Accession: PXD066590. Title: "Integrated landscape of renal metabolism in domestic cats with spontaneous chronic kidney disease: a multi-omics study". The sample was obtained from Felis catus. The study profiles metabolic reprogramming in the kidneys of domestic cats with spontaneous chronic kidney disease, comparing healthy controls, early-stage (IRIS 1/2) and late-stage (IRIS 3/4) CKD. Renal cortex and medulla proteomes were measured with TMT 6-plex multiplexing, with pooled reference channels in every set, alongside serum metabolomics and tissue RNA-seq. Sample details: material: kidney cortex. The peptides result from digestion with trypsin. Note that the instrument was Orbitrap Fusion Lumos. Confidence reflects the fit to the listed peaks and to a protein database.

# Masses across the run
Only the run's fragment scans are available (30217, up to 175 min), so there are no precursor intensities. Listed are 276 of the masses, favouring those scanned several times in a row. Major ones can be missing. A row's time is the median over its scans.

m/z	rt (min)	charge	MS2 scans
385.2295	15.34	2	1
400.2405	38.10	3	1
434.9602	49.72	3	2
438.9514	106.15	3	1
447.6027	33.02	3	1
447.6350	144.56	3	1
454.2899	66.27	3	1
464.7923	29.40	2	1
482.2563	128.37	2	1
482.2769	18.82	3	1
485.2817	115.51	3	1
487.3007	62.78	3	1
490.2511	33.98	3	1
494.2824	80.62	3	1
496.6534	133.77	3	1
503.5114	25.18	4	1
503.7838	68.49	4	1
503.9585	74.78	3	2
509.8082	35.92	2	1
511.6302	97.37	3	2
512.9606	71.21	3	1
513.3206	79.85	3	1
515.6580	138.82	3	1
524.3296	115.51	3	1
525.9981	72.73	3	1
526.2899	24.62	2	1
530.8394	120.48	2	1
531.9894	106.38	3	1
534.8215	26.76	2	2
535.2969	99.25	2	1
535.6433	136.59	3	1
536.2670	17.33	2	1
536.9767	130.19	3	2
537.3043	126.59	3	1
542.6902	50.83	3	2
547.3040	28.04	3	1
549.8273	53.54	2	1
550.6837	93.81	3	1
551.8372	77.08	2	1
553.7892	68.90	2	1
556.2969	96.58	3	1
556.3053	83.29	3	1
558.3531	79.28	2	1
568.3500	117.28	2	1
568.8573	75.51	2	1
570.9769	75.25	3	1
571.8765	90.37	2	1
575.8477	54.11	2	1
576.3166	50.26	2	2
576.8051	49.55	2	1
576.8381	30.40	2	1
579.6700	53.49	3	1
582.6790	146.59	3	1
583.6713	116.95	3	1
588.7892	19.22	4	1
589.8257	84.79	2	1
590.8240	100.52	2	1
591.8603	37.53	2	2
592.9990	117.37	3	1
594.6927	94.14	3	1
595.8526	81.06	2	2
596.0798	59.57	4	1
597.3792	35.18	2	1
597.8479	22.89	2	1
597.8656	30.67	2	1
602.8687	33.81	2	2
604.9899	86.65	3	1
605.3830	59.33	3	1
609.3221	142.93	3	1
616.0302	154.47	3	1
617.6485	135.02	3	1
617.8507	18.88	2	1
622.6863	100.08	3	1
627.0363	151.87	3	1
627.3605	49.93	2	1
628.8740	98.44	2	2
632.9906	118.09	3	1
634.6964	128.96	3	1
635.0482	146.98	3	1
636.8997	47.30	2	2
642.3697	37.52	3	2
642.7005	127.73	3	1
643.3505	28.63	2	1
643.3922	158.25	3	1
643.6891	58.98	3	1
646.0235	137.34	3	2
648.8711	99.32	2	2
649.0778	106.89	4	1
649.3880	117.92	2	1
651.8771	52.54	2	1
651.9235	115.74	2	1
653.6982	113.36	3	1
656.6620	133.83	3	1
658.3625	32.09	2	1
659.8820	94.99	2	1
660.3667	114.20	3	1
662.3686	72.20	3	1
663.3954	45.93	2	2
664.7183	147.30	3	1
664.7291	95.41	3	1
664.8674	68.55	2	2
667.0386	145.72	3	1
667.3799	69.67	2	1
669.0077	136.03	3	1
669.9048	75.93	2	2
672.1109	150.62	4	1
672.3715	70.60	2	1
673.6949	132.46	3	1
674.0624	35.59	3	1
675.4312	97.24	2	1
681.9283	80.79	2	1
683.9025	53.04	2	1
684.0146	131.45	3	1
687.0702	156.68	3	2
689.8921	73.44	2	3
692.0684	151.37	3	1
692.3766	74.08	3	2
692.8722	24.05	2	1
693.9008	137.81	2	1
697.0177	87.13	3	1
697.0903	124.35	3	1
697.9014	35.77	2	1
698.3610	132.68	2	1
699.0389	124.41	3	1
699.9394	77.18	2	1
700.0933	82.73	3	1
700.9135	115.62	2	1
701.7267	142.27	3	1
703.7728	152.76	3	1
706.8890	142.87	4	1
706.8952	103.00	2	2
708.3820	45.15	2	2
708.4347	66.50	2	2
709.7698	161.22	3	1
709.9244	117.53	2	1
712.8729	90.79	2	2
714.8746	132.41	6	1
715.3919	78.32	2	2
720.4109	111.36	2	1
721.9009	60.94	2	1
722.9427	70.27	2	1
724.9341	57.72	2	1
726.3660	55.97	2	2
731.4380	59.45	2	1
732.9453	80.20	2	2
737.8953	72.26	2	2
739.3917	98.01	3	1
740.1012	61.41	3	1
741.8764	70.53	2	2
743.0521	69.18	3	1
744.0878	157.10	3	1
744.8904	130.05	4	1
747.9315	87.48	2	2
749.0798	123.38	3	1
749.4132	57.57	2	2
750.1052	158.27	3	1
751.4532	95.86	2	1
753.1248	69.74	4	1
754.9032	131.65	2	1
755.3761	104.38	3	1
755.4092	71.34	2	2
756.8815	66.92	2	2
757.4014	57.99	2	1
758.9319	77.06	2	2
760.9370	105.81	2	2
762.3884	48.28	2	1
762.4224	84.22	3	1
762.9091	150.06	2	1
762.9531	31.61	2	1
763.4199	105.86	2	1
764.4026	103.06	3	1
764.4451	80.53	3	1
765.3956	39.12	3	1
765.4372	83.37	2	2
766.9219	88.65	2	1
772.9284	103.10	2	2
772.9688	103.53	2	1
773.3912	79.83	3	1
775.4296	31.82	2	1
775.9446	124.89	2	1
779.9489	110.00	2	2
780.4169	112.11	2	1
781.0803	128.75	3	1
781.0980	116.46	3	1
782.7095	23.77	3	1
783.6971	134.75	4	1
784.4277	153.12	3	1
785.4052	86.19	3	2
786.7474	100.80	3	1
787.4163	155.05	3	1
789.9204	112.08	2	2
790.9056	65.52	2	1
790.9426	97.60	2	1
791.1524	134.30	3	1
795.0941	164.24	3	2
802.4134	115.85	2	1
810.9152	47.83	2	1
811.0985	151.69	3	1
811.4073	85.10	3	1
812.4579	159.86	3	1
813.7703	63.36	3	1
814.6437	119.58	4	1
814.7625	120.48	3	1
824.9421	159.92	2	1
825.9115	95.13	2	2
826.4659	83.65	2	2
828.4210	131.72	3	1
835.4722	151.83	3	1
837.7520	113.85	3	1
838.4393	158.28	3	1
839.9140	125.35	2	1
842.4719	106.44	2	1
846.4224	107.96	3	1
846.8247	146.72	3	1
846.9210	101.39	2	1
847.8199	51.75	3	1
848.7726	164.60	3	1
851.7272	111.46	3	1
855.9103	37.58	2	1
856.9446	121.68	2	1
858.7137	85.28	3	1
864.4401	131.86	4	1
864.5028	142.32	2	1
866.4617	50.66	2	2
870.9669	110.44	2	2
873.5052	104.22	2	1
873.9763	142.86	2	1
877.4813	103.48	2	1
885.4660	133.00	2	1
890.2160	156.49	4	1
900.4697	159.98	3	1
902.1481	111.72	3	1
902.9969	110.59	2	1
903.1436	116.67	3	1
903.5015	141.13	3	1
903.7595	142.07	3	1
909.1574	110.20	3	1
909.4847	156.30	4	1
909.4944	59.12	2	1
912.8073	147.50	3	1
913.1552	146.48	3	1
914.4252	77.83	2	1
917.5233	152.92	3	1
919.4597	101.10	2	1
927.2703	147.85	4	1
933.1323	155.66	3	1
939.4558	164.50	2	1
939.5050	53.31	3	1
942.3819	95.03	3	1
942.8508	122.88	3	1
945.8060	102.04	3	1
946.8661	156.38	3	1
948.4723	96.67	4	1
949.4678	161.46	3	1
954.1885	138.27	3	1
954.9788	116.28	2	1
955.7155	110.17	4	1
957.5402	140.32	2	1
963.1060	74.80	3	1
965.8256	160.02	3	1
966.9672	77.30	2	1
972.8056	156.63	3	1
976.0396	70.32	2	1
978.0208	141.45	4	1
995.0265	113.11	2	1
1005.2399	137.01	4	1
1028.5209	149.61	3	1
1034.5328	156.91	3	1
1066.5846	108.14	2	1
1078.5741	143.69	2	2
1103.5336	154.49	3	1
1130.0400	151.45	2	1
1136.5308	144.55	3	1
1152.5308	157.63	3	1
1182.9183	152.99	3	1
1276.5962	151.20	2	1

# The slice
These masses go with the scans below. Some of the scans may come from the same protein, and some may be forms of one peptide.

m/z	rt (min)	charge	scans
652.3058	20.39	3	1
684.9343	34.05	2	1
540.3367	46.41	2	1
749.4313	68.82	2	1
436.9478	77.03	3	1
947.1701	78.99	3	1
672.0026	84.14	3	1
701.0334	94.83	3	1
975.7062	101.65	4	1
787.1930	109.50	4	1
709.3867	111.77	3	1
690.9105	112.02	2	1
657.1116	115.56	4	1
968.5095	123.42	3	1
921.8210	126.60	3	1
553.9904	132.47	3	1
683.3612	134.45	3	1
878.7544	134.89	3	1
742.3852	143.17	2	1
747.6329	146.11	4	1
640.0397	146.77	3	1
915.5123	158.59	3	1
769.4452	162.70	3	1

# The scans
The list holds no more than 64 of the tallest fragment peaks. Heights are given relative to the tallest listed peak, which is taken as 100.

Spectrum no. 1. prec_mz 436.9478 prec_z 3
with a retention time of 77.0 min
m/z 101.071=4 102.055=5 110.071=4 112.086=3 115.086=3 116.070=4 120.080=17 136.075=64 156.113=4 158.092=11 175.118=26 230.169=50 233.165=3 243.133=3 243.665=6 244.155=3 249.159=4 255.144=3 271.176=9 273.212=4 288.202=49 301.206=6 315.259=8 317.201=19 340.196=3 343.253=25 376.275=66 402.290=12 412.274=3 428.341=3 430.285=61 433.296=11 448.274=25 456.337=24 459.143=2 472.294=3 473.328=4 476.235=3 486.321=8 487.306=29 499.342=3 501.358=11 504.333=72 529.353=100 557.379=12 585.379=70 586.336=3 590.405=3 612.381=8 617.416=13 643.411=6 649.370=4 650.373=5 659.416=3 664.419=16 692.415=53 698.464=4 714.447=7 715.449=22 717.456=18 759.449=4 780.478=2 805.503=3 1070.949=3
Matches:
  [TMT6plex]-SIVYIQK[TMT6plex] (confidence 0.98)
Protein: BD-FAE-like domain-containing protein (AFMID, A0ABI7ZWC9)
Fragment assignments:
y1	376.275
y2	504.333
y3	617.416
y4	780.478
b1	317.201
b2	430.285
b3	529.353
b4	692.415
b5	805.503
y2-H2O	486.321
y2-NH3	487.306
y2-NH3^2	244.155
b2-H2O	412.274
a2	402.290
a3	501.358
a4	664.419
immonium Q	101.071
immonium Y	136.075
cleaved tag	230.169

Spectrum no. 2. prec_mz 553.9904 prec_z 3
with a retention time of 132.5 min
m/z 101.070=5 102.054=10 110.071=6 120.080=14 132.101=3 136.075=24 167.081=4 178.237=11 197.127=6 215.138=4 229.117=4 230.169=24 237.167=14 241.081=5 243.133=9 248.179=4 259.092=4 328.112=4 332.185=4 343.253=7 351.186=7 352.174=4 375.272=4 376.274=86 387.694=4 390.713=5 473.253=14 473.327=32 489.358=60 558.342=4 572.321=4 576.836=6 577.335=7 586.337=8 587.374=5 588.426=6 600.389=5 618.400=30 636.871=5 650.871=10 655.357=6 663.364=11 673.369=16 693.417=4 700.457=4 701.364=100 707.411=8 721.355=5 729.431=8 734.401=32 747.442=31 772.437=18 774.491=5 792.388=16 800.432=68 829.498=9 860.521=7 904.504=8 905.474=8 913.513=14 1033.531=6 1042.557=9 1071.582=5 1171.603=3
Matches:
  [TMT6plex]-ENIDVLEELK[TMT6plex] (confidence 0.99)
Protein: 4-hydroxyphenylpyruvate dioxygenase (HPD, A0ABI7Z1G3)
Fragment assignments:
y1	376.274
y2	489.358
y3	618.400
y4	747.442
y5	860.521
b2	473.253
b3	586.337
b4	701.364
b5	800.432
b6	913.513
b7	1042.557
b8	1171.603
y3-H2O	600.389
y4-H2O	729.431
a3	558.342
a4	673.369
a5	772.437
int LE-CO	215.138
int ID	229.117
int EE-H2O	241.081
int LE	243.133
int EE	259.092
immonium E	102.054
cleaved tag	230.169

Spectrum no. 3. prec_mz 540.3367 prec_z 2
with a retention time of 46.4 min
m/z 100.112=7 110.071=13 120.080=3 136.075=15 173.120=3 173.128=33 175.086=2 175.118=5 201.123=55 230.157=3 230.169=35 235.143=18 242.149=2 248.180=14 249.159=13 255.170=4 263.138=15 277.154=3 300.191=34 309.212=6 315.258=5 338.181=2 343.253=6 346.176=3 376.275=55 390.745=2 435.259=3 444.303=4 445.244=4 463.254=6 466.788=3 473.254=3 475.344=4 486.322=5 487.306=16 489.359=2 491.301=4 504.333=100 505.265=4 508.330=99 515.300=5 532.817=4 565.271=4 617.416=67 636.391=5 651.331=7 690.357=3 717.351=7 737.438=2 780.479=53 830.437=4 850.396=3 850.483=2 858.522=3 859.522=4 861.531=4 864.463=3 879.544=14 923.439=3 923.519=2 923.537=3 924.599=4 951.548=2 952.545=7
Against scan 1, the neutral mass is about 229.16 Da lighter. The peaks in common include scan 1's y1, y2, y3 and y4. Shifted by that mass: that scan's b2 to 201.123, b3 to 300.191, b4 to 463.254.
Matches:
  SIVYIQK[TMT6plex] (confidence 0.98)
Protein: BD-FAE-like domain-containing protein (AFMID, A0ABI7ZWC9)
Fragment assignments:
y1	376.275
y2	504.333
y3	617.416
y4	780.479
y4^2	390.745
y5	879.544
b2	201.123
b3	300.191
b4	463.254
y2-H2O	486.322
y2-NH3	487.306
b4-H2O	445.244
a2	173.128
a4	435.259
int VY-CO	235.143
int IQ	242.149
int YI-CO	249.159
int VY	263.138
int YI	277.154
immonium Y	136.075
cleaved tag	230.169

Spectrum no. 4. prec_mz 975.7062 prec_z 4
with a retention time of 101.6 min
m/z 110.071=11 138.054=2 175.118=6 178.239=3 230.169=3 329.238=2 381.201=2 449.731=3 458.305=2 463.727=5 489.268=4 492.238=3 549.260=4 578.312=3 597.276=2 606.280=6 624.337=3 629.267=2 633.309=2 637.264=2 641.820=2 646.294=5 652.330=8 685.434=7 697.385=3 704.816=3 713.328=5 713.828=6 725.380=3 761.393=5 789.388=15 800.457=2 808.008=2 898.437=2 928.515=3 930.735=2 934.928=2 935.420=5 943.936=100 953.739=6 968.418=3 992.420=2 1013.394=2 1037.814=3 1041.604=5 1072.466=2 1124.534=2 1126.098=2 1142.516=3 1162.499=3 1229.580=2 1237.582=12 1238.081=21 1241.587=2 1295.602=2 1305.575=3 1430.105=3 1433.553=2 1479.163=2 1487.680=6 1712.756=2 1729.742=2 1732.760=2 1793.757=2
Matches:
  [TMT6plex]-VC[Carbamidomethyl]YHHGNNVDPEERDC[Carbamidomethyl]PEAFSDIQDVQILGR with an M+1 precursor (confidence 0.80)
  [TMT6plex]-VC[Carbamidomethyl]YHHGNN[Deamidated]VDPEERDC[Carbamidomethyl]PEAFSDIQDVQILGR (confidence 0.05)
  another sequence or form (confidence 0.15)
Protein: FAD dependent oxidoreductase domain-containing protein (PIPOX, A0ABI8ALK1)
Fragment assignments (first sequence):
y1	175.118
y4	458.305
y6	685.434
y7	800.457
y8	928.515
y9	1041.604
y19^2	1124.534
y21^2	1237.582
b1	329.238
b2	489.268
b3	652.330
b4	789.388
b5^2	463.727
b6^2	492.238
b7^2	549.260
b8^2	606.280
b10^2	713.328
b14^3	646.294
b8-H2O^2	597.276
b10-NH3^2	704.816
a3	624.337
a4	761.393
immonium H	110.071
cleaved tag	230.169
b10^2 M+1	713.828
y21^2 M+1	1238.081

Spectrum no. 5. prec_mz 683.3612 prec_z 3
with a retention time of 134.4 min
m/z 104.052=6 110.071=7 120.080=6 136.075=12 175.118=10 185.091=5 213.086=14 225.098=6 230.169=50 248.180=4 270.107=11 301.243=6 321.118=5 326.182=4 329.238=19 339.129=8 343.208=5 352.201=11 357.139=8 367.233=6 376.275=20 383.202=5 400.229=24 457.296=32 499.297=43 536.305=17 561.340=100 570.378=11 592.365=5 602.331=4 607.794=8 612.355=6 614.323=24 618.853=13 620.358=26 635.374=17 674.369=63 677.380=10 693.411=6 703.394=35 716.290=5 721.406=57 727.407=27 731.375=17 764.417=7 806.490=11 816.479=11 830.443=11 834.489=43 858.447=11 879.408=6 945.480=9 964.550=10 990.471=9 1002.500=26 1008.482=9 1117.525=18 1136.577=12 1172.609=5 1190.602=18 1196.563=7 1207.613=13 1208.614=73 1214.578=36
Matches:
  [TMT6plex]-VQYTLPDGSMLDVGPAR (confidence 0.99)
Protein: a variant or close relative of Actin related protein 1A (ACTR1A, A0ABI7XAL7)
Fragment assignments:
y1	175.118
y3	343.208
y4	400.229
y5	499.297
y6	614.323
y7	727.407
y8	858.447
y9	945.480
y10	1002.500
y11	1117.525
y12	1214.578
y12^2	607.794
b1	329.238
b2	457.296
b3	620.358
b4	721.406
b5	834.489
y3-NH3	326.182
y4-NH3	383.202
y12-H2O	1196.563
b4-H2O	703.394
b5-H2O	816.479
b9-H2O	1172.609
a1	301.243
a3	592.365
a4	693.411
a5	806.490
int PD-CO	185.091
int PD	213.086
int PDG	270.107
int PDGS	357.139
immonium M	104.052
immonium Y	136.075
cleaved tag	230.169

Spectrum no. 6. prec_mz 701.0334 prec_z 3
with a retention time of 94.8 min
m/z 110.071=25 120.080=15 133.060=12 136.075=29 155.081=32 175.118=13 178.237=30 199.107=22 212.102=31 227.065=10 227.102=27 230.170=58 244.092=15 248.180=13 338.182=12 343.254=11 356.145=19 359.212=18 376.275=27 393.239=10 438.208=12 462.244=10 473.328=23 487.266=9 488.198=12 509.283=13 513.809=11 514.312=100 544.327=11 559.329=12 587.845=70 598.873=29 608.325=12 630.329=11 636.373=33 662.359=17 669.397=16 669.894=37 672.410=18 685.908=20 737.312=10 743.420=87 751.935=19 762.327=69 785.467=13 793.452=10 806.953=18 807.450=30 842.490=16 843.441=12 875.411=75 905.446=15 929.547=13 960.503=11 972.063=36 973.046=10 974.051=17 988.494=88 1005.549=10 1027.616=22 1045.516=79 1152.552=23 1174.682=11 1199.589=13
Matches:
  [TMT6plex]-EK[TMT6plex]PVDFPVDQPEEN (confidence 0.99)
Protein: DBIRD complex subunit ZNF326 (ZNF326, A0ABI7Z316)
Fragment assignments:
y1	133.060
y4	488.198
b1	359.212
b5	1027.616
b5^2	514.312
b6	1174.682
b6^2	587.845
b7^2	636.373
b8^2	685.908
b9^2	743.420
b10^2	807.450
y2-H2O	244.092
int PEE	356.145
immonium F	120.080
cleaved tag	230.170

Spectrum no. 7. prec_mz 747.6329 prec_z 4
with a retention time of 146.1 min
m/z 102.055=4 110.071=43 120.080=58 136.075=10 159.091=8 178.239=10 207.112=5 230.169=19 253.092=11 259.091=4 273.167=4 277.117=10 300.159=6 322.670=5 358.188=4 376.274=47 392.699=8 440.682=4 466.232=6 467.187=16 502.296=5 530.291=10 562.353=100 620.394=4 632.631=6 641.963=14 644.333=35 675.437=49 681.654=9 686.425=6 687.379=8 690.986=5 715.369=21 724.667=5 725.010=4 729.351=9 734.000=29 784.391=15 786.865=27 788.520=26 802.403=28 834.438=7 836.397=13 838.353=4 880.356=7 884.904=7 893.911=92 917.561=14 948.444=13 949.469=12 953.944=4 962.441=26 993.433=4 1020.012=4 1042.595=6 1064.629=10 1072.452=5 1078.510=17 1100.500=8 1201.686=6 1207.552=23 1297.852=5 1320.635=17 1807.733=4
Matches:
  [TMT6plex]-GGWNASFEELHDVDHFEIIWK[TMT6plex] (confidence 0.99)
Protein: BD-FAE-like domain-containing protein (AFMID, A0ABI7ZWC9)
Fragment assignments:
y1	376.274
y2	562.353
y3	675.437
y4	788.520
y5	917.561
y6	1064.629
y7	1201.686
y11^2	834.438
y14^2	1020.012
b3	530.291
b4	644.333
b5	715.369
b6	802.403
b7	949.469
b8	1078.510
b9	1207.552
b10	1320.635
b11^2	729.351
b12^2	786.865
b13^2	836.397
b14^2	893.911
b15^2	962.441
b15^3	641.963
b16^3	690.986
b17^2	1100.500
b17^3	734.000
y2-NH3^2	273.167
b6-H2O	784.391
b14-H2O^2	884.904
a3	502.296
a5	687.379
int HD	253.092
int EE	259.091
int FE	277.117
int HDVD	467.187
immonium E	102.055
immonium H	110.071
immonium F	120.080
immonium W	159.091
cleaved tag	230.169

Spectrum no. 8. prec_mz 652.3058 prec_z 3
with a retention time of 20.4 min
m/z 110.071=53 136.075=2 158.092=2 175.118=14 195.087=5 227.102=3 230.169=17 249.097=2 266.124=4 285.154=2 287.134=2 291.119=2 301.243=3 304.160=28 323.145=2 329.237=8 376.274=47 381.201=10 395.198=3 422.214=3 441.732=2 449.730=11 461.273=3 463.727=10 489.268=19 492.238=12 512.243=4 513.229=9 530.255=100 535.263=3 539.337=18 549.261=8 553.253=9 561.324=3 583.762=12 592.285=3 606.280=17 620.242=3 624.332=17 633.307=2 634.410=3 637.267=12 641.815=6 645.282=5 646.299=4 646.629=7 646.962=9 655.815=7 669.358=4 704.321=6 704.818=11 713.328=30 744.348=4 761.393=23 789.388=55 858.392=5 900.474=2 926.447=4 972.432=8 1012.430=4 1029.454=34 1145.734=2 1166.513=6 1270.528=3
Matches:
  [TMT6plex]-VC[Carbamidomethyl]YHHGNNVDPEER (confidence 0.99)
Protein: FAD dependent oxidoreductase domain-containing protein (PIPOX, A0ABI8ALK1)
Fragment assignments:
y1	175.118
y2	304.160
y4	530.255
y5	645.282
y5^2	323.145
y6	744.348
y7	858.392
y8	972.432
y9	1029.454
y10	1166.513
y10^2	583.762
b1	329.237
b2	489.268
b4	789.388
b4^2	395.198
b5	926.447
b5^2	463.727
b6^2	492.238
b7^2	549.261
b8^2	606.280
b9^2	655.815
b10^2	713.328
y1-NH3	158.092
y2-NH3	287.134
y4-H2O	512.243
y4-NH3	513.229
y9-NH3	1012.430
b10-H2O^2	704.321
b10-NH3^2	704.818
a1	301.243
a2	461.273
a3	624.332
a4	761.393
p-H2O^3	646.299
p-NH3^3	646.629
int HG	195.087
int PE	227.102
immonium H	110.071
immonium Y	136.075
cleaved tag	230.169
p-NH3^3 M+1	646.962

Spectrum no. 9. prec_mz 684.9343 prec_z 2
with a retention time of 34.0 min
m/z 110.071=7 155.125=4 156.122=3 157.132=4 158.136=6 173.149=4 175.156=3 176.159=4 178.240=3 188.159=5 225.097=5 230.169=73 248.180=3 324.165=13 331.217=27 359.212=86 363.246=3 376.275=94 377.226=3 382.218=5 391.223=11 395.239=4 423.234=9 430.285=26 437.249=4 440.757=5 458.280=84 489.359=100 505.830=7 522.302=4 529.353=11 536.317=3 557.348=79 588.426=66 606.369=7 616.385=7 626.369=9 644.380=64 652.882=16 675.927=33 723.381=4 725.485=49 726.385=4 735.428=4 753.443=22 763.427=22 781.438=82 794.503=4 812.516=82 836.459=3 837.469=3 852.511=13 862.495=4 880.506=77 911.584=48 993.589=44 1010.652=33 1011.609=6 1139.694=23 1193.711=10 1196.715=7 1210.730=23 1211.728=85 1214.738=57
Matches:
  [TMT6plex]-EVVSHVIK[TMT6plex] (confidence 0.99)
Protein: 4-hydroxyphenylpyruvate dioxygenase (HPD, A0ABI7Z1G3)
Fragment assignments:
y1	376.275
y2	489.359
y3	588.426
y4	725.485
y4^2	363.246
y5	812.516
y6	911.584
y7	1010.652
y7^2	505.830
b1	359.212
b2	458.280
b3	557.348
b4	644.380
b5	781.438
b5^2	391.223
b6	880.506
b6^2	440.757
b7	993.589
y5-H2O	794.503
b4-H2O	626.369
b5-H2O	763.427
b5-H2O^2	382.218
b6-H2O	862.495
a1	331.217
a2	430.285
a3	529.353
a4	616.385
a5	753.443
a6	852.511
p-H2O^2	675.927
int SH	225.097
int VSH	324.165
int VVSH	423.234
int SHVI	437.249
immonium H	110.071
cleaved tag	230.169

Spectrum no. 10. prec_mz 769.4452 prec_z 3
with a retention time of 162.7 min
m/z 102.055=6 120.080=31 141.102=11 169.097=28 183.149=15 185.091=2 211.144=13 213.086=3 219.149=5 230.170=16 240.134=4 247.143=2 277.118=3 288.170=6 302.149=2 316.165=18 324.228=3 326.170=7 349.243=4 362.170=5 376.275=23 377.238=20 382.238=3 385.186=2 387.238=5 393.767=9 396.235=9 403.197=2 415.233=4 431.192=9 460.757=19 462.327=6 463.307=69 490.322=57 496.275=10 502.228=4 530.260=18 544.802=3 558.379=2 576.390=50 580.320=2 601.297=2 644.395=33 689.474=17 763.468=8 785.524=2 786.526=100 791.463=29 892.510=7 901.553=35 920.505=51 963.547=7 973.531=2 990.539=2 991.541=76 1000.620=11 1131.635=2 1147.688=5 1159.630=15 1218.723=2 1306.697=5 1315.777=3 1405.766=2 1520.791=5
Matches:
  [TMT6plex]-FLPGFEAPAFVDPLLSK[TMT6plex] (confidence 0.99)
Protein: 4-hydroxyphenylpyruvate dioxygenase (HPD, A0ABI7Z1G3)
Fragment assignments:
y1	376.275
y2	463.307
y3	576.390
y4	689.474
y5	786.526
y5^2	393.767
y6	901.553
y7	1000.620
y8	1147.688
y9	1218.723
y10	1315.777
b1	377.238
b2	490.322
b4	644.395
b5	791.463
b6	920.505
b7	991.541
b9	1159.630
b10	1306.697
b11	1405.766
b12	1520.791
y3-H2O	558.379
b7-H2O	973.531
a1	349.243
a2	462.327
a5	763.468
a6	892.510
a7	963.547
a9	1131.635
int AP-CO	141.102
int AP	169.097
int LP-CO	183.149
int DP-CO	185.091
int LP	211.144
int DP	213.086
int FV-CO	219.149
int APA	240.134
int FV	247.143
int FE	277.118
int PGF	302.149
int PAF	316.165
int PLL	324.228
int DPL	326.170
int FVD	362.170
int LPGF	415.233
int PGFE	431.192
int PGFEA	502.228
int PAFVD	530.260
immonium E	102.055
immonium F	120.080
cleaved tag	230.170

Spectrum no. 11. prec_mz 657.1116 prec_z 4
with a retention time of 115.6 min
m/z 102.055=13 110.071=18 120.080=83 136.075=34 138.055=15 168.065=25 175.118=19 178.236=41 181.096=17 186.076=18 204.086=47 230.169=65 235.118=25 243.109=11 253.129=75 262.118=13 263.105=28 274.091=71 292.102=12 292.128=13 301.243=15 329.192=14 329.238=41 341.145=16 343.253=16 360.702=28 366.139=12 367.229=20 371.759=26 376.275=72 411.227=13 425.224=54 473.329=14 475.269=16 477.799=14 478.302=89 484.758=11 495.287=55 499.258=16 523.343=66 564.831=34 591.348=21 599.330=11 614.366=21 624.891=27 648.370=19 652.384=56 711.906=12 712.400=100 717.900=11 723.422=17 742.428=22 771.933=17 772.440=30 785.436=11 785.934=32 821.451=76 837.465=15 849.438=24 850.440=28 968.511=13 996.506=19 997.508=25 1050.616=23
Matches:
  [TMT6plex]-VPDGK[TMT6plex]PENQFAFNAEFK[TMT6plex] (confidence 0.99)
Protein: inorganic diphosphatase (PPA1, A0ABI7YW96)
Fragment assignments:
y1	376.275
y2	523.343
y3	652.384
y4	723.422
y5	837.465
b1	329.238
b5^2	478.302
b7^2	591.348
b8^2	648.370
b9^2	712.400
b10^2	785.934
b11^2	821.451
a1	301.243
int PEN	341.145
immonium E	102.055
immonium F	120.080
cleaved tag	230.169

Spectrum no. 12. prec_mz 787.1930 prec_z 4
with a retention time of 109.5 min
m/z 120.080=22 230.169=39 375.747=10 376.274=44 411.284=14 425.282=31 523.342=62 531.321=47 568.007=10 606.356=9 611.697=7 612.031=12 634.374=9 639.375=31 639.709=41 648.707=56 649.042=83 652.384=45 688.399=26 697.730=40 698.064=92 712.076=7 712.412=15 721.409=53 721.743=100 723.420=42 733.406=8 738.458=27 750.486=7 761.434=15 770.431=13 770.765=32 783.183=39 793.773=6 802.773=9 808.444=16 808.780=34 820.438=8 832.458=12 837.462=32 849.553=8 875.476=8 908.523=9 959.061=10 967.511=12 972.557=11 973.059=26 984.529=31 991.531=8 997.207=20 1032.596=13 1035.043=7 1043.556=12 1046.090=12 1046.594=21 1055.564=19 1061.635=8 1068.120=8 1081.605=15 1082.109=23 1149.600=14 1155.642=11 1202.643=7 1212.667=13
Against scan 11, the neutral mass is about 520.33 Da heavier. Recurring here: scan 11's y1, y2, y3, y4 and y5. Shifted by that mass, divided by the ion's charge: scan 11's b1 to 849.553 (b3 here), b5^2 to 738.458 (b7^2 here), b8^2 to 908.523 (b10^2 here), b9^2 to 972.557 (b11^2 here), b10^2 to 1046.090 (b12^2 here).
Matches:
  [TMT6plex]-YK[TMT6plex]VPDGK[TMT6plex]PENQFAFNAEFK[TMT6plex] (confidence 0.99)
Protein: inorganic diphosphatase (PPA1, A0ABI7YW96)
Fragment assignments:
y1	376.274
y2	523.342
y3	652.384
y4	723.420
y5	837.462
y6	984.529
y7	1055.564
y8	1202.643
b2	750.486
b2^2	375.747
b3	849.553
b3^2	425.282
b5	1061.635
b5^2	531.321
b7^2	738.458
b9^3	568.007
b10^2	908.523
b11^2	972.557
b11^3	648.707
b12^2	1046.090
b12^3	697.730
b13^2	1081.605
b13^3	721.409
b14^3	770.431
b15^3	808.444
y3-H2O	634.374
y5-NH3	820.438
y6-NH3	967.511
immonium F	120.080
cleaved tag	230.169
b11^3 M+1	649.042
b12^3 M+1	698.064
b13^3 M+1	721.743
b14^3 M+1	770.765
b15^3 M+1	808.780
b12^2 M+1	1046.594
b13^2 M+1	1082.109

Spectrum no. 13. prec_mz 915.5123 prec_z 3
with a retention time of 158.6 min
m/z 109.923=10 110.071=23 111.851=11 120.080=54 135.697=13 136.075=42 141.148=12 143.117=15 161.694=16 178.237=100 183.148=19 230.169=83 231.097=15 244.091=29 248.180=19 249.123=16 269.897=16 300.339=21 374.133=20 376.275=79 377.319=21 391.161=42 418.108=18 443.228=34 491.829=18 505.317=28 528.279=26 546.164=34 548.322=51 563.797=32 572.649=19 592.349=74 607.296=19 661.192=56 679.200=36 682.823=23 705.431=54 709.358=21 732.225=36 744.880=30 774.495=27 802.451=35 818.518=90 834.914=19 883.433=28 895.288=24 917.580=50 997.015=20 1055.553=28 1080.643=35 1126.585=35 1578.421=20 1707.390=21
Matches:
  [TMT6plex]-SINPDEAVAYGAAVQAAILIGDK[TMT6plex] (confidence 0.60)
  another sequence or form (confidence 0.40)
Protein: a variant or close relative of Heat shock protein family A (Hsp70) member 8 (HSPA8, A0ABI7YYV4), if the peptide is right
Fragment assignments:
y1	376.275
y3	548.322
y5	774.495
b8	1055.553
b9	1126.585
immonium Y	136.075
cleaved tag	230.169

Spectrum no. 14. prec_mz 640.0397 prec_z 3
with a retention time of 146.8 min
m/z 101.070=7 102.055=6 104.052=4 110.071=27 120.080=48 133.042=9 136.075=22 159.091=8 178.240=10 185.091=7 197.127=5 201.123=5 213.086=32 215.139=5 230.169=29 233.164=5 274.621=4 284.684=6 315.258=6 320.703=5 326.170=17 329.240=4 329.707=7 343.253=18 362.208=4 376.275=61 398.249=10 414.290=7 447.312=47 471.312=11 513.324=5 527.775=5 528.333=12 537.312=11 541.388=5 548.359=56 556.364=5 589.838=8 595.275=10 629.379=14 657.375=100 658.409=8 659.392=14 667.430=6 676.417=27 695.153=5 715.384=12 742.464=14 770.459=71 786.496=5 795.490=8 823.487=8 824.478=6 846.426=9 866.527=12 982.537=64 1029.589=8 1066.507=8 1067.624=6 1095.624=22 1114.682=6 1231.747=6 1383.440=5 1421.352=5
Matches:
  [TMT6plex]-LANELPDLFQTAK[TMT6plex] (confidence 0.99)
Protein: Tight junction protein 2 (TJP2, A0ABI7ZKL8)
Fragment assignments:
y1	376.275
y2	447.312
y3	548.359
y4	676.417
y5	823.487
b1	343.253
b2	414.290
b3	528.333
b4	657.375
b5	770.459
b7	982.537
b8	1095.624
y4-H2O	658.409
y4-NH3	659.392
y4-H2O^2	329.707
a1	315.258
a4	629.379
a5	742.464
a8	1067.624
int PD-CO	185.091
int PD	213.086
int LPD	326.170
immonium Q	101.070
immonium E	102.055
immonium F	120.080
cleaved tag	230.169

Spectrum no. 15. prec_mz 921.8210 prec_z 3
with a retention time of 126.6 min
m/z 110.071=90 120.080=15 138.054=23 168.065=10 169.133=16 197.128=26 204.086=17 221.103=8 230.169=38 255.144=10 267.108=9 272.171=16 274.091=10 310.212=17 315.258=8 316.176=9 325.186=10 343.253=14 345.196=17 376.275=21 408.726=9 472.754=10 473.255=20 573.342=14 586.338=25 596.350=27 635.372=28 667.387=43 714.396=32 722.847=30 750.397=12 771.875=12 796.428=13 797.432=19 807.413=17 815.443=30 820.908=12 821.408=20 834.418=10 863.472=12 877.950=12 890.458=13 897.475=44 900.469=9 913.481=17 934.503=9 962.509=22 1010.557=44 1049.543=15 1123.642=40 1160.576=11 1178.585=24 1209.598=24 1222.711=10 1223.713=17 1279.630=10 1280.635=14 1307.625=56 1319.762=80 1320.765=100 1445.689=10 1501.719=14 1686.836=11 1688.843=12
Matches:
  [TMT6plex]-DQLQTFSEEHPVLLTEAPLNPR (confidence 0.99)
Protein: Actin related protein 1A (ACTR1A, A0ABI7XAL7)
Fragment assignments:
y2	272.171
y5	596.350
y6	667.387
y7	796.428
y8	897.475
y9	1010.557
y10	1123.642
y11	1222.711
y12	1319.762
b1	345.196
b2	473.255
b3	586.338
b4	714.396
b5	815.443
b6	962.509
b7	1049.543
b8	1178.585
b9	1307.625
b10^2	722.847
b12^2	820.908
y2-NH3	255.144
b5-H2O	797.432
b8-H2O	1160.576
a9	1279.630
int PV-CO	169.133
int PV	197.128
int EH	267.108
int PVL	310.212
int PLN	325.186
immonium H	110.071
immonium F	120.080
cleaved tag	230.169
b12^2 M+1	821.408
a9 M+1	1280.635
y12 M+1	1320.765

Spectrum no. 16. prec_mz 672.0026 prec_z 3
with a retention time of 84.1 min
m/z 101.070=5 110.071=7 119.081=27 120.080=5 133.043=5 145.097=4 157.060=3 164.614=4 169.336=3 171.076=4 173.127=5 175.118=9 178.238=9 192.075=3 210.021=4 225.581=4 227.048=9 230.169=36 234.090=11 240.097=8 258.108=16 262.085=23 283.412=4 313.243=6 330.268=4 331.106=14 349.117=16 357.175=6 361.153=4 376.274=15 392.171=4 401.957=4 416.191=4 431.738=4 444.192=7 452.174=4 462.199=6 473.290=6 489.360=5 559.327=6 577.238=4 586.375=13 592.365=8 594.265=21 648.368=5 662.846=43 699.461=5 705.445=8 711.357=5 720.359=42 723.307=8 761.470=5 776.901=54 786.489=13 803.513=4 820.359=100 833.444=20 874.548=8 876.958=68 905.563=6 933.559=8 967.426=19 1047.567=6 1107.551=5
Matches:
  TC[Carbamidomethyl]SLLDK[TMT6plex]FPETTGC[Carbamidomethyl]R (confidence 0.99)
Protein: Aspartate beta-hydroxylase (ASPH, A0ABI7WJA8)
Fragment assignments:
y1	175.118
y3	392.171
y5	594.265
y6	723.307
y7	820.359
y8	967.426
y9^2	662.846
y10^2	720.359
y11^2	776.901
y12^2	833.444
y13^2	876.958
b2	262.085
b3	349.117
b4	462.199
b7	1047.567
y5-NH3	577.238
y10-H2O^2	711.357
b3-H2O	331.106
b4-H2O	444.192
a2	234.090
int C[Carbamidomethyl]SL	361.153
int DK[TMT6plex]	473.290
int LDK[TMT6plex]	586.375
int LLDK[TMT6plex]	699.461
immonium F	120.080
immonium C(cam)	133.043
cleaved tag	230.169

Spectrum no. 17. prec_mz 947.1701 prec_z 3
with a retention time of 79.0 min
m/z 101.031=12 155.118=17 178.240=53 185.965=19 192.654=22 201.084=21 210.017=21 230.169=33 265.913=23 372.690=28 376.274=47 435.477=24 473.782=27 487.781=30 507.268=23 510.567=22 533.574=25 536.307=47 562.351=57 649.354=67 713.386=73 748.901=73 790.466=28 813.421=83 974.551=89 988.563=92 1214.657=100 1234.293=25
Matches:
  [TMT6plex]-K[TMT6plex]EEEPPEQAEPEPTEVWK[TMT6plex] (confidence 0.99)
Protein: Protein 4.1 (EPB41, A0ABI7ZZM5)
Fragment assignments:
y1	376.274
y2	562.351
y4	790.466
y6	988.563
y8	1214.657
b4	974.551
b4^2	487.781
b5^2	536.307
b7^2	649.354
b8^2	713.386
b9^2	748.901
b10^2	813.421
cleaved tag	230.169

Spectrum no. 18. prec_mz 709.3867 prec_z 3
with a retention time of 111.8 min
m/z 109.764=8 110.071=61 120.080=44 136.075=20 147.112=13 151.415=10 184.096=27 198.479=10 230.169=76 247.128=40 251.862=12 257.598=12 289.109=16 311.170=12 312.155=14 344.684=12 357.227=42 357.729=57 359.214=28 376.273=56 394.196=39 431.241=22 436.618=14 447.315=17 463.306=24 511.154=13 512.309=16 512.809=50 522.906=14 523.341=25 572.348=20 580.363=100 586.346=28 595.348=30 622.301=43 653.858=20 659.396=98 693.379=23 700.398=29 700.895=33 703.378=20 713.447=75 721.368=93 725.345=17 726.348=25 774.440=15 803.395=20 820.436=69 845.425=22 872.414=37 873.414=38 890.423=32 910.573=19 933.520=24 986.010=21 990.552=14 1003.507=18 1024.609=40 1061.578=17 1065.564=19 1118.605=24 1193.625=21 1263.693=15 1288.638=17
Matches:
  [TMT6plex]-YDNVVIGAGFSGHGFK[TMT6plex] (confidence 0.99)
Protein: FAD dependent oxidoreductase domain-containing protein (PIPOX, A0ABI8ALK1)
Fragment assignments:
y1	376.273
y2	523.341
y3	580.363
y4^2	359.214
y5	774.440
y6^2	431.241
y8	1065.564
y10	1193.625
y11^2	653.858
b3	622.301
b4	721.368
b5	820.436
b6	933.520
b8	1061.578
b9	1118.605
y4-NH3	700.398
p-H2O^3	703.378
immonium H	110.071
immonium F	120.080
immonium Y	136.075
cleaved tag	230.169

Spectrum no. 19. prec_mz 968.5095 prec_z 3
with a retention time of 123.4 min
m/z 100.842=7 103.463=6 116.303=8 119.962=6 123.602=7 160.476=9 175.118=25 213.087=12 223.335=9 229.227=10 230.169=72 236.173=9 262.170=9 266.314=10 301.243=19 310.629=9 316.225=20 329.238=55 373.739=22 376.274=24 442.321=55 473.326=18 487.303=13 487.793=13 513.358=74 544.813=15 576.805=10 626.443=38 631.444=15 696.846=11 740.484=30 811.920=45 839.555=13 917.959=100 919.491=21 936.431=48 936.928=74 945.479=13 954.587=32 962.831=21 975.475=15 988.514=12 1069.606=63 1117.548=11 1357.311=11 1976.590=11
Matches:
  [TMT6plex]-VIAINVDDPDAANYN[Deamidated]DINDVK[TMT6plex]R (confidence 0.50)
  [TMT6plex]-VIAINVDDPDAANYNDIN[Deamidated]DVK[TMT6plex]R (confidence 0.20)
  [TMT6plex]-VIAINVDDPDAAN[Deamidated]YNDINDVK[TMT6plex]R (confidence 0.20)
Positional isomers that this scan does not fully resolve.
Protein: inorganic diphosphatase (PPA1, A0ABI7YW96)
Fragment assignments (first sequence):
y1	175.118
y3	631.444
y3^2	316.225
y4^2	373.739
y6^2	487.303
y7^2	544.813
y12^2	811.920
y14^2	917.959
y15^2	975.475
b1	329.238
b2	442.321
b3	513.358
b4	626.443
b5	740.484
b6	839.555
b7	954.587
b8	1069.606
a1	301.243
p-NH3^3	962.831
int DP	213.087
cleaved tag	230.169

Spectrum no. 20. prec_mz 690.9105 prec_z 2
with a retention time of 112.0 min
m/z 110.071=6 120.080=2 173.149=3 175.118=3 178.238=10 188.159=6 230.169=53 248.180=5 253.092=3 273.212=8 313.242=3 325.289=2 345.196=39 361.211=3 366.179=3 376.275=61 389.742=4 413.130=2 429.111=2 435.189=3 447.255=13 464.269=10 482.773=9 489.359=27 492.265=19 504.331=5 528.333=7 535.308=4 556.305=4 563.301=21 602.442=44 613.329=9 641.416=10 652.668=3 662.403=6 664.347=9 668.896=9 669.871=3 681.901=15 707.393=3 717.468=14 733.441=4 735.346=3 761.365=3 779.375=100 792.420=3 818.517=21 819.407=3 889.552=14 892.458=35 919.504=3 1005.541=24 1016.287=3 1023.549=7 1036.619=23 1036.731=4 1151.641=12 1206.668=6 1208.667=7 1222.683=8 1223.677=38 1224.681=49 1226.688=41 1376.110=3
Matches:
  [TMT6plex]-DFATDIIK[TMT6plex] (confidence 0.99)
Protein: inorganic diphosphatase (PPA1, A0ABI7YW96)
Fragment assignments:
y1	376.275
y2	489.359
y3	602.442
y4	717.468
y5	818.517
y6	889.552
y7	1036.619
b1	345.196
b2	492.265
b3	563.301
b4	664.347
b5	779.375
b6	892.458
b7	1005.541
b5-H2O	761.365
a2	464.269
a3	535.308
p-H2O^2	681.901
int FATD	435.189
immonium F	120.080
cleaved tag	230.169

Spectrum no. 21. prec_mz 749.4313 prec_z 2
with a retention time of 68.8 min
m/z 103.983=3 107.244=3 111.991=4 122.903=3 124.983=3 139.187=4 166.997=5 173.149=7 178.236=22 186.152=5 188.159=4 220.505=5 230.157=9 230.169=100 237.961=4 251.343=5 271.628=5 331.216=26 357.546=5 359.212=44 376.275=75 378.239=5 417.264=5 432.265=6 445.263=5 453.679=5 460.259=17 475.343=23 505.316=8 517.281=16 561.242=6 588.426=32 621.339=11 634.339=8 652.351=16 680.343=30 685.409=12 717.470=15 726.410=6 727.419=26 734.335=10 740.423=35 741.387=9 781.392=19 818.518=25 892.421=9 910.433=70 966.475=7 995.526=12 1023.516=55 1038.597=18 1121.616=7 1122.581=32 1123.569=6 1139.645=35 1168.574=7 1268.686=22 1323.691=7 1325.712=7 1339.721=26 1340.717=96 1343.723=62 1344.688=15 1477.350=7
Matches:
  [TMT6plex]-ETGYTELVK[TMT6plex] (confidence 0.99)
Protein: Aspartate beta-hydroxylase (ASPH, A0ABI7WJA8)
Fragment assignments:
y1	376.275
y2	475.343
y3	588.426
y4	717.470
y5	818.518
y7	1038.597
y8	1139.645
b1	359.212
b2	460.259
b3	517.281
b4	680.343
b5	781.392
b6	910.433
b7	1023.516
b8	1122.581
b6-H2O	892.421
a1	331.216
a2	432.265
a4	652.351
a7	995.526
p-H2O^2	740.423
cleaved tag	230.169

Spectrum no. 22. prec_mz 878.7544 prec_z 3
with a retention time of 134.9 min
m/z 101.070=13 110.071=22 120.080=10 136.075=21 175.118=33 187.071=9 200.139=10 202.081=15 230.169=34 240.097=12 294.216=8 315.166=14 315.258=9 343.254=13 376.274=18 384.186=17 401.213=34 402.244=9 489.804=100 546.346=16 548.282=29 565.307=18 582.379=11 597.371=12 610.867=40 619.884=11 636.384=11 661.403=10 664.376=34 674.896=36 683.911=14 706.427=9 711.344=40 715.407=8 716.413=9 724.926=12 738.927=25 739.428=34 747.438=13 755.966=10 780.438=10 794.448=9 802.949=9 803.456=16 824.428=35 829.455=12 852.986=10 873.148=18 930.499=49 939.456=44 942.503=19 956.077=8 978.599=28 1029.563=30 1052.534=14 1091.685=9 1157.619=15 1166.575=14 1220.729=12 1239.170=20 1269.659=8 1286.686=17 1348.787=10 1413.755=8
Matches:
  SNLLHVPYGDGEGENLDIYFPER (confidence 0.99)
Protein: BD-FAE-like domain-containing protein (AFMID, A0ABI7ZWC9)
Fragment assignments:
y1	175.118
y3	401.213
y4	548.282
y5	711.344
y6	824.428
y7	939.456
y8	1052.534
y9	1166.575
b2	202.081
b3	315.166
b5	565.307
b6	664.376
y3-NH3	384.186
a6	636.384
immonium H	110.071
immonium F	120.080
immonium Y	136.075

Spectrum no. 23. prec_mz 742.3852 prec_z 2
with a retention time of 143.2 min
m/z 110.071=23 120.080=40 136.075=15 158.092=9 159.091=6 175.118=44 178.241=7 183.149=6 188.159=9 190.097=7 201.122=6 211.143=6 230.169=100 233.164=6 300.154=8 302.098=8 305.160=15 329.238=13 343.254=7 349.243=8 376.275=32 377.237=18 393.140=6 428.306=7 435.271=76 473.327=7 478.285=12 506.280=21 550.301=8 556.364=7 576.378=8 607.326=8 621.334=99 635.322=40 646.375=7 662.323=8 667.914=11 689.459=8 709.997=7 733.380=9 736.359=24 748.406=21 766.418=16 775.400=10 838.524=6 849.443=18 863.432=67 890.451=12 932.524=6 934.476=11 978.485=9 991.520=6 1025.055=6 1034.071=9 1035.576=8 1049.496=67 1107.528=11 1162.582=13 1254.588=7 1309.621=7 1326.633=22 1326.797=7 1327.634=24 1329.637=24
Matches:
  [TMT6plex]-FEELN[Deamidated]ADLFR (confidence 0.99)
Protein: Heat shock protein family A (Hsp70) member 8 (HSPA8, A0ABI7YYV4)
Fragment assignments:
y1	175.118
y3	435.271
y4	550.301
y5	621.334
y6	736.359
y7	849.443
y8	978.485
y9	1107.528
b1	377.237
b2	506.280
b3	635.322
b4	748.406
b5	863.432
b6	934.476
b7	1049.496
b8	1162.582
y1-NH3	158.092
y2-NH3	305.160
a1	349.243
a2	478.285
a3	607.326
p-H2O^2	733.380
int LN[Deamidated]A	300.154
int N[Deamidated]AD	302.098
immonium F	120.080
cleaved tag	230.169

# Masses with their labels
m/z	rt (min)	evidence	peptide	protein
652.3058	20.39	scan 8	[TMT6plex]-VC[Carbamidomethyl]YHHGNNVDPEER	PIPOX
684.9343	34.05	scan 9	[TMT6plex]-EVVSHVIK[TMT6plex]	HPD
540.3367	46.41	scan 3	SIVYIQK[TMT6plex]	AFMID
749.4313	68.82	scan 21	[TMT6plex]-ETGYTELVK[TMT6plex]	ASPH
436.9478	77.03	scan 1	[TMT6plex]-SIVYIQK[TMT6plex]	AFMID
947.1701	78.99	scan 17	[TMT6plex]-K[TMT6plex]EEEPPEQAEPEPTEVWK[TMT6plex]	EPB41
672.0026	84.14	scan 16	TC[Carbamidomethyl]SLLDK[TMT6plex]FPETTGC[Carbamidomethyl]R	ASPH
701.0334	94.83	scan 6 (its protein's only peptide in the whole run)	[TMT6plex]-EK[TMT6plex]PVDFPVDQPEEN	ZNF326 (rests on one peptide)
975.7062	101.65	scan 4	[TMT6plex]-VC[Carbamidomethyl]YHHGNNVDPEERDC[Carbamidomethyl]PEAFSDIQDVQILGR with an M+1 precursor (modification uncertain)	PIPOX
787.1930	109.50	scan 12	[TMT6plex]-YK[TMT6plex]VPDGK[TMT6plex]PENQFAFNAEFK[TMT6plex]	PPA1
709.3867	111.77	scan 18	[TMT6plex]-YDNVVIGAGFSGHGFK[TMT6plex]	PIPOX
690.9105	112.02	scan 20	[TMT6plex]-DFATDIIK[TMT6plex]	PPA1
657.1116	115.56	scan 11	[TMT6plex]-VPDGK[TMT6plex]PENQFAFNAEFK[TMT6plex]	PPA1
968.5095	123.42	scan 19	[TMT6plex]-VIAINVDDPDAANYN[Deamidated]DINDVK[TMT6plex]R (site uncertain)	PPA1
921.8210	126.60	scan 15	[TMT6plex]-DQLQTFSEEHPVLLTEAPLNPR	ACTR1A
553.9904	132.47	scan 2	[TMT6plex]-ENIDVLEELK[TMT6plex]	HPD
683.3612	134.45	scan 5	[TMT6plex]-VQYTLPDGSMLDVGPAR	a variant or close relative of ACTR1A
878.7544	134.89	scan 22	SNLLHVPYGDGEGENLDIYFPER	AFMID
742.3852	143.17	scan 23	[TMT6plex]-FEELN[Deamidated]ADLFR	HSPA8
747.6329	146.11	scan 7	[TMT6plex]-GGWNASFEELHDVDHFEIIWK[TMT6plex]	AFMID
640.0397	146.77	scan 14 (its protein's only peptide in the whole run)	[TMT6plex]-LANELPDLFQTAK[TMT6plex]	TJP2 (rests on one peptide)
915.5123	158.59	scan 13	[TMT6plex]-SINPDEAVAYGAAVQAAILIGDK[TMT6plex] (uncertain)	a variant or close relative of HSPA8, if the peptide is right
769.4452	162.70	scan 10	[TMT6plex]-FLPGFEAPAFVDPLLSK[TMT6plex]	HPD

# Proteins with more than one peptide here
- Scans 1, 3, 7 and 22: 3 peptides of BD-FAE-like domain-containing protein (AFMID, A0ABI7ZWC9). These scans cover residues 60-82, 143-149 and 303-323 of its 343 residues.
- Scans 2, 9 and 10: 3 peptides of 4-hydroxyphenylpyruvate dioxygenase (HPD, A0ABI7Z1G3). These scans cover residues 56-63, 156-172 and 312-321 of its 393 residues.
- Scans 4, 8 and 18: 3 peptides of FAD dependent oxidoreductase domain-containing protein (PIPOX, A0ABI8ALK1). These scans cover residues 272-302 and 339-354 of its 392 residues.
- Scans 5 and 15: 2 peptides of Actin related protein 1A (ACTR1A, A0ABI7XAL7) or of its close relatives.
- Scans 11, 12, 19 and 20: 4 peptides of inorganic diphosphatase (PPA1, A0ABI7YW96). These scans cover residues 156-177, 193-211 and 214-221 of its 289 residues.
- Scans 16 and 21: 2 peptides of Aspartate beta-hydroxylase (ASPH, A0ABI7WJA8). These scans cover residues 600-608 and 667-681 of its 778 residues.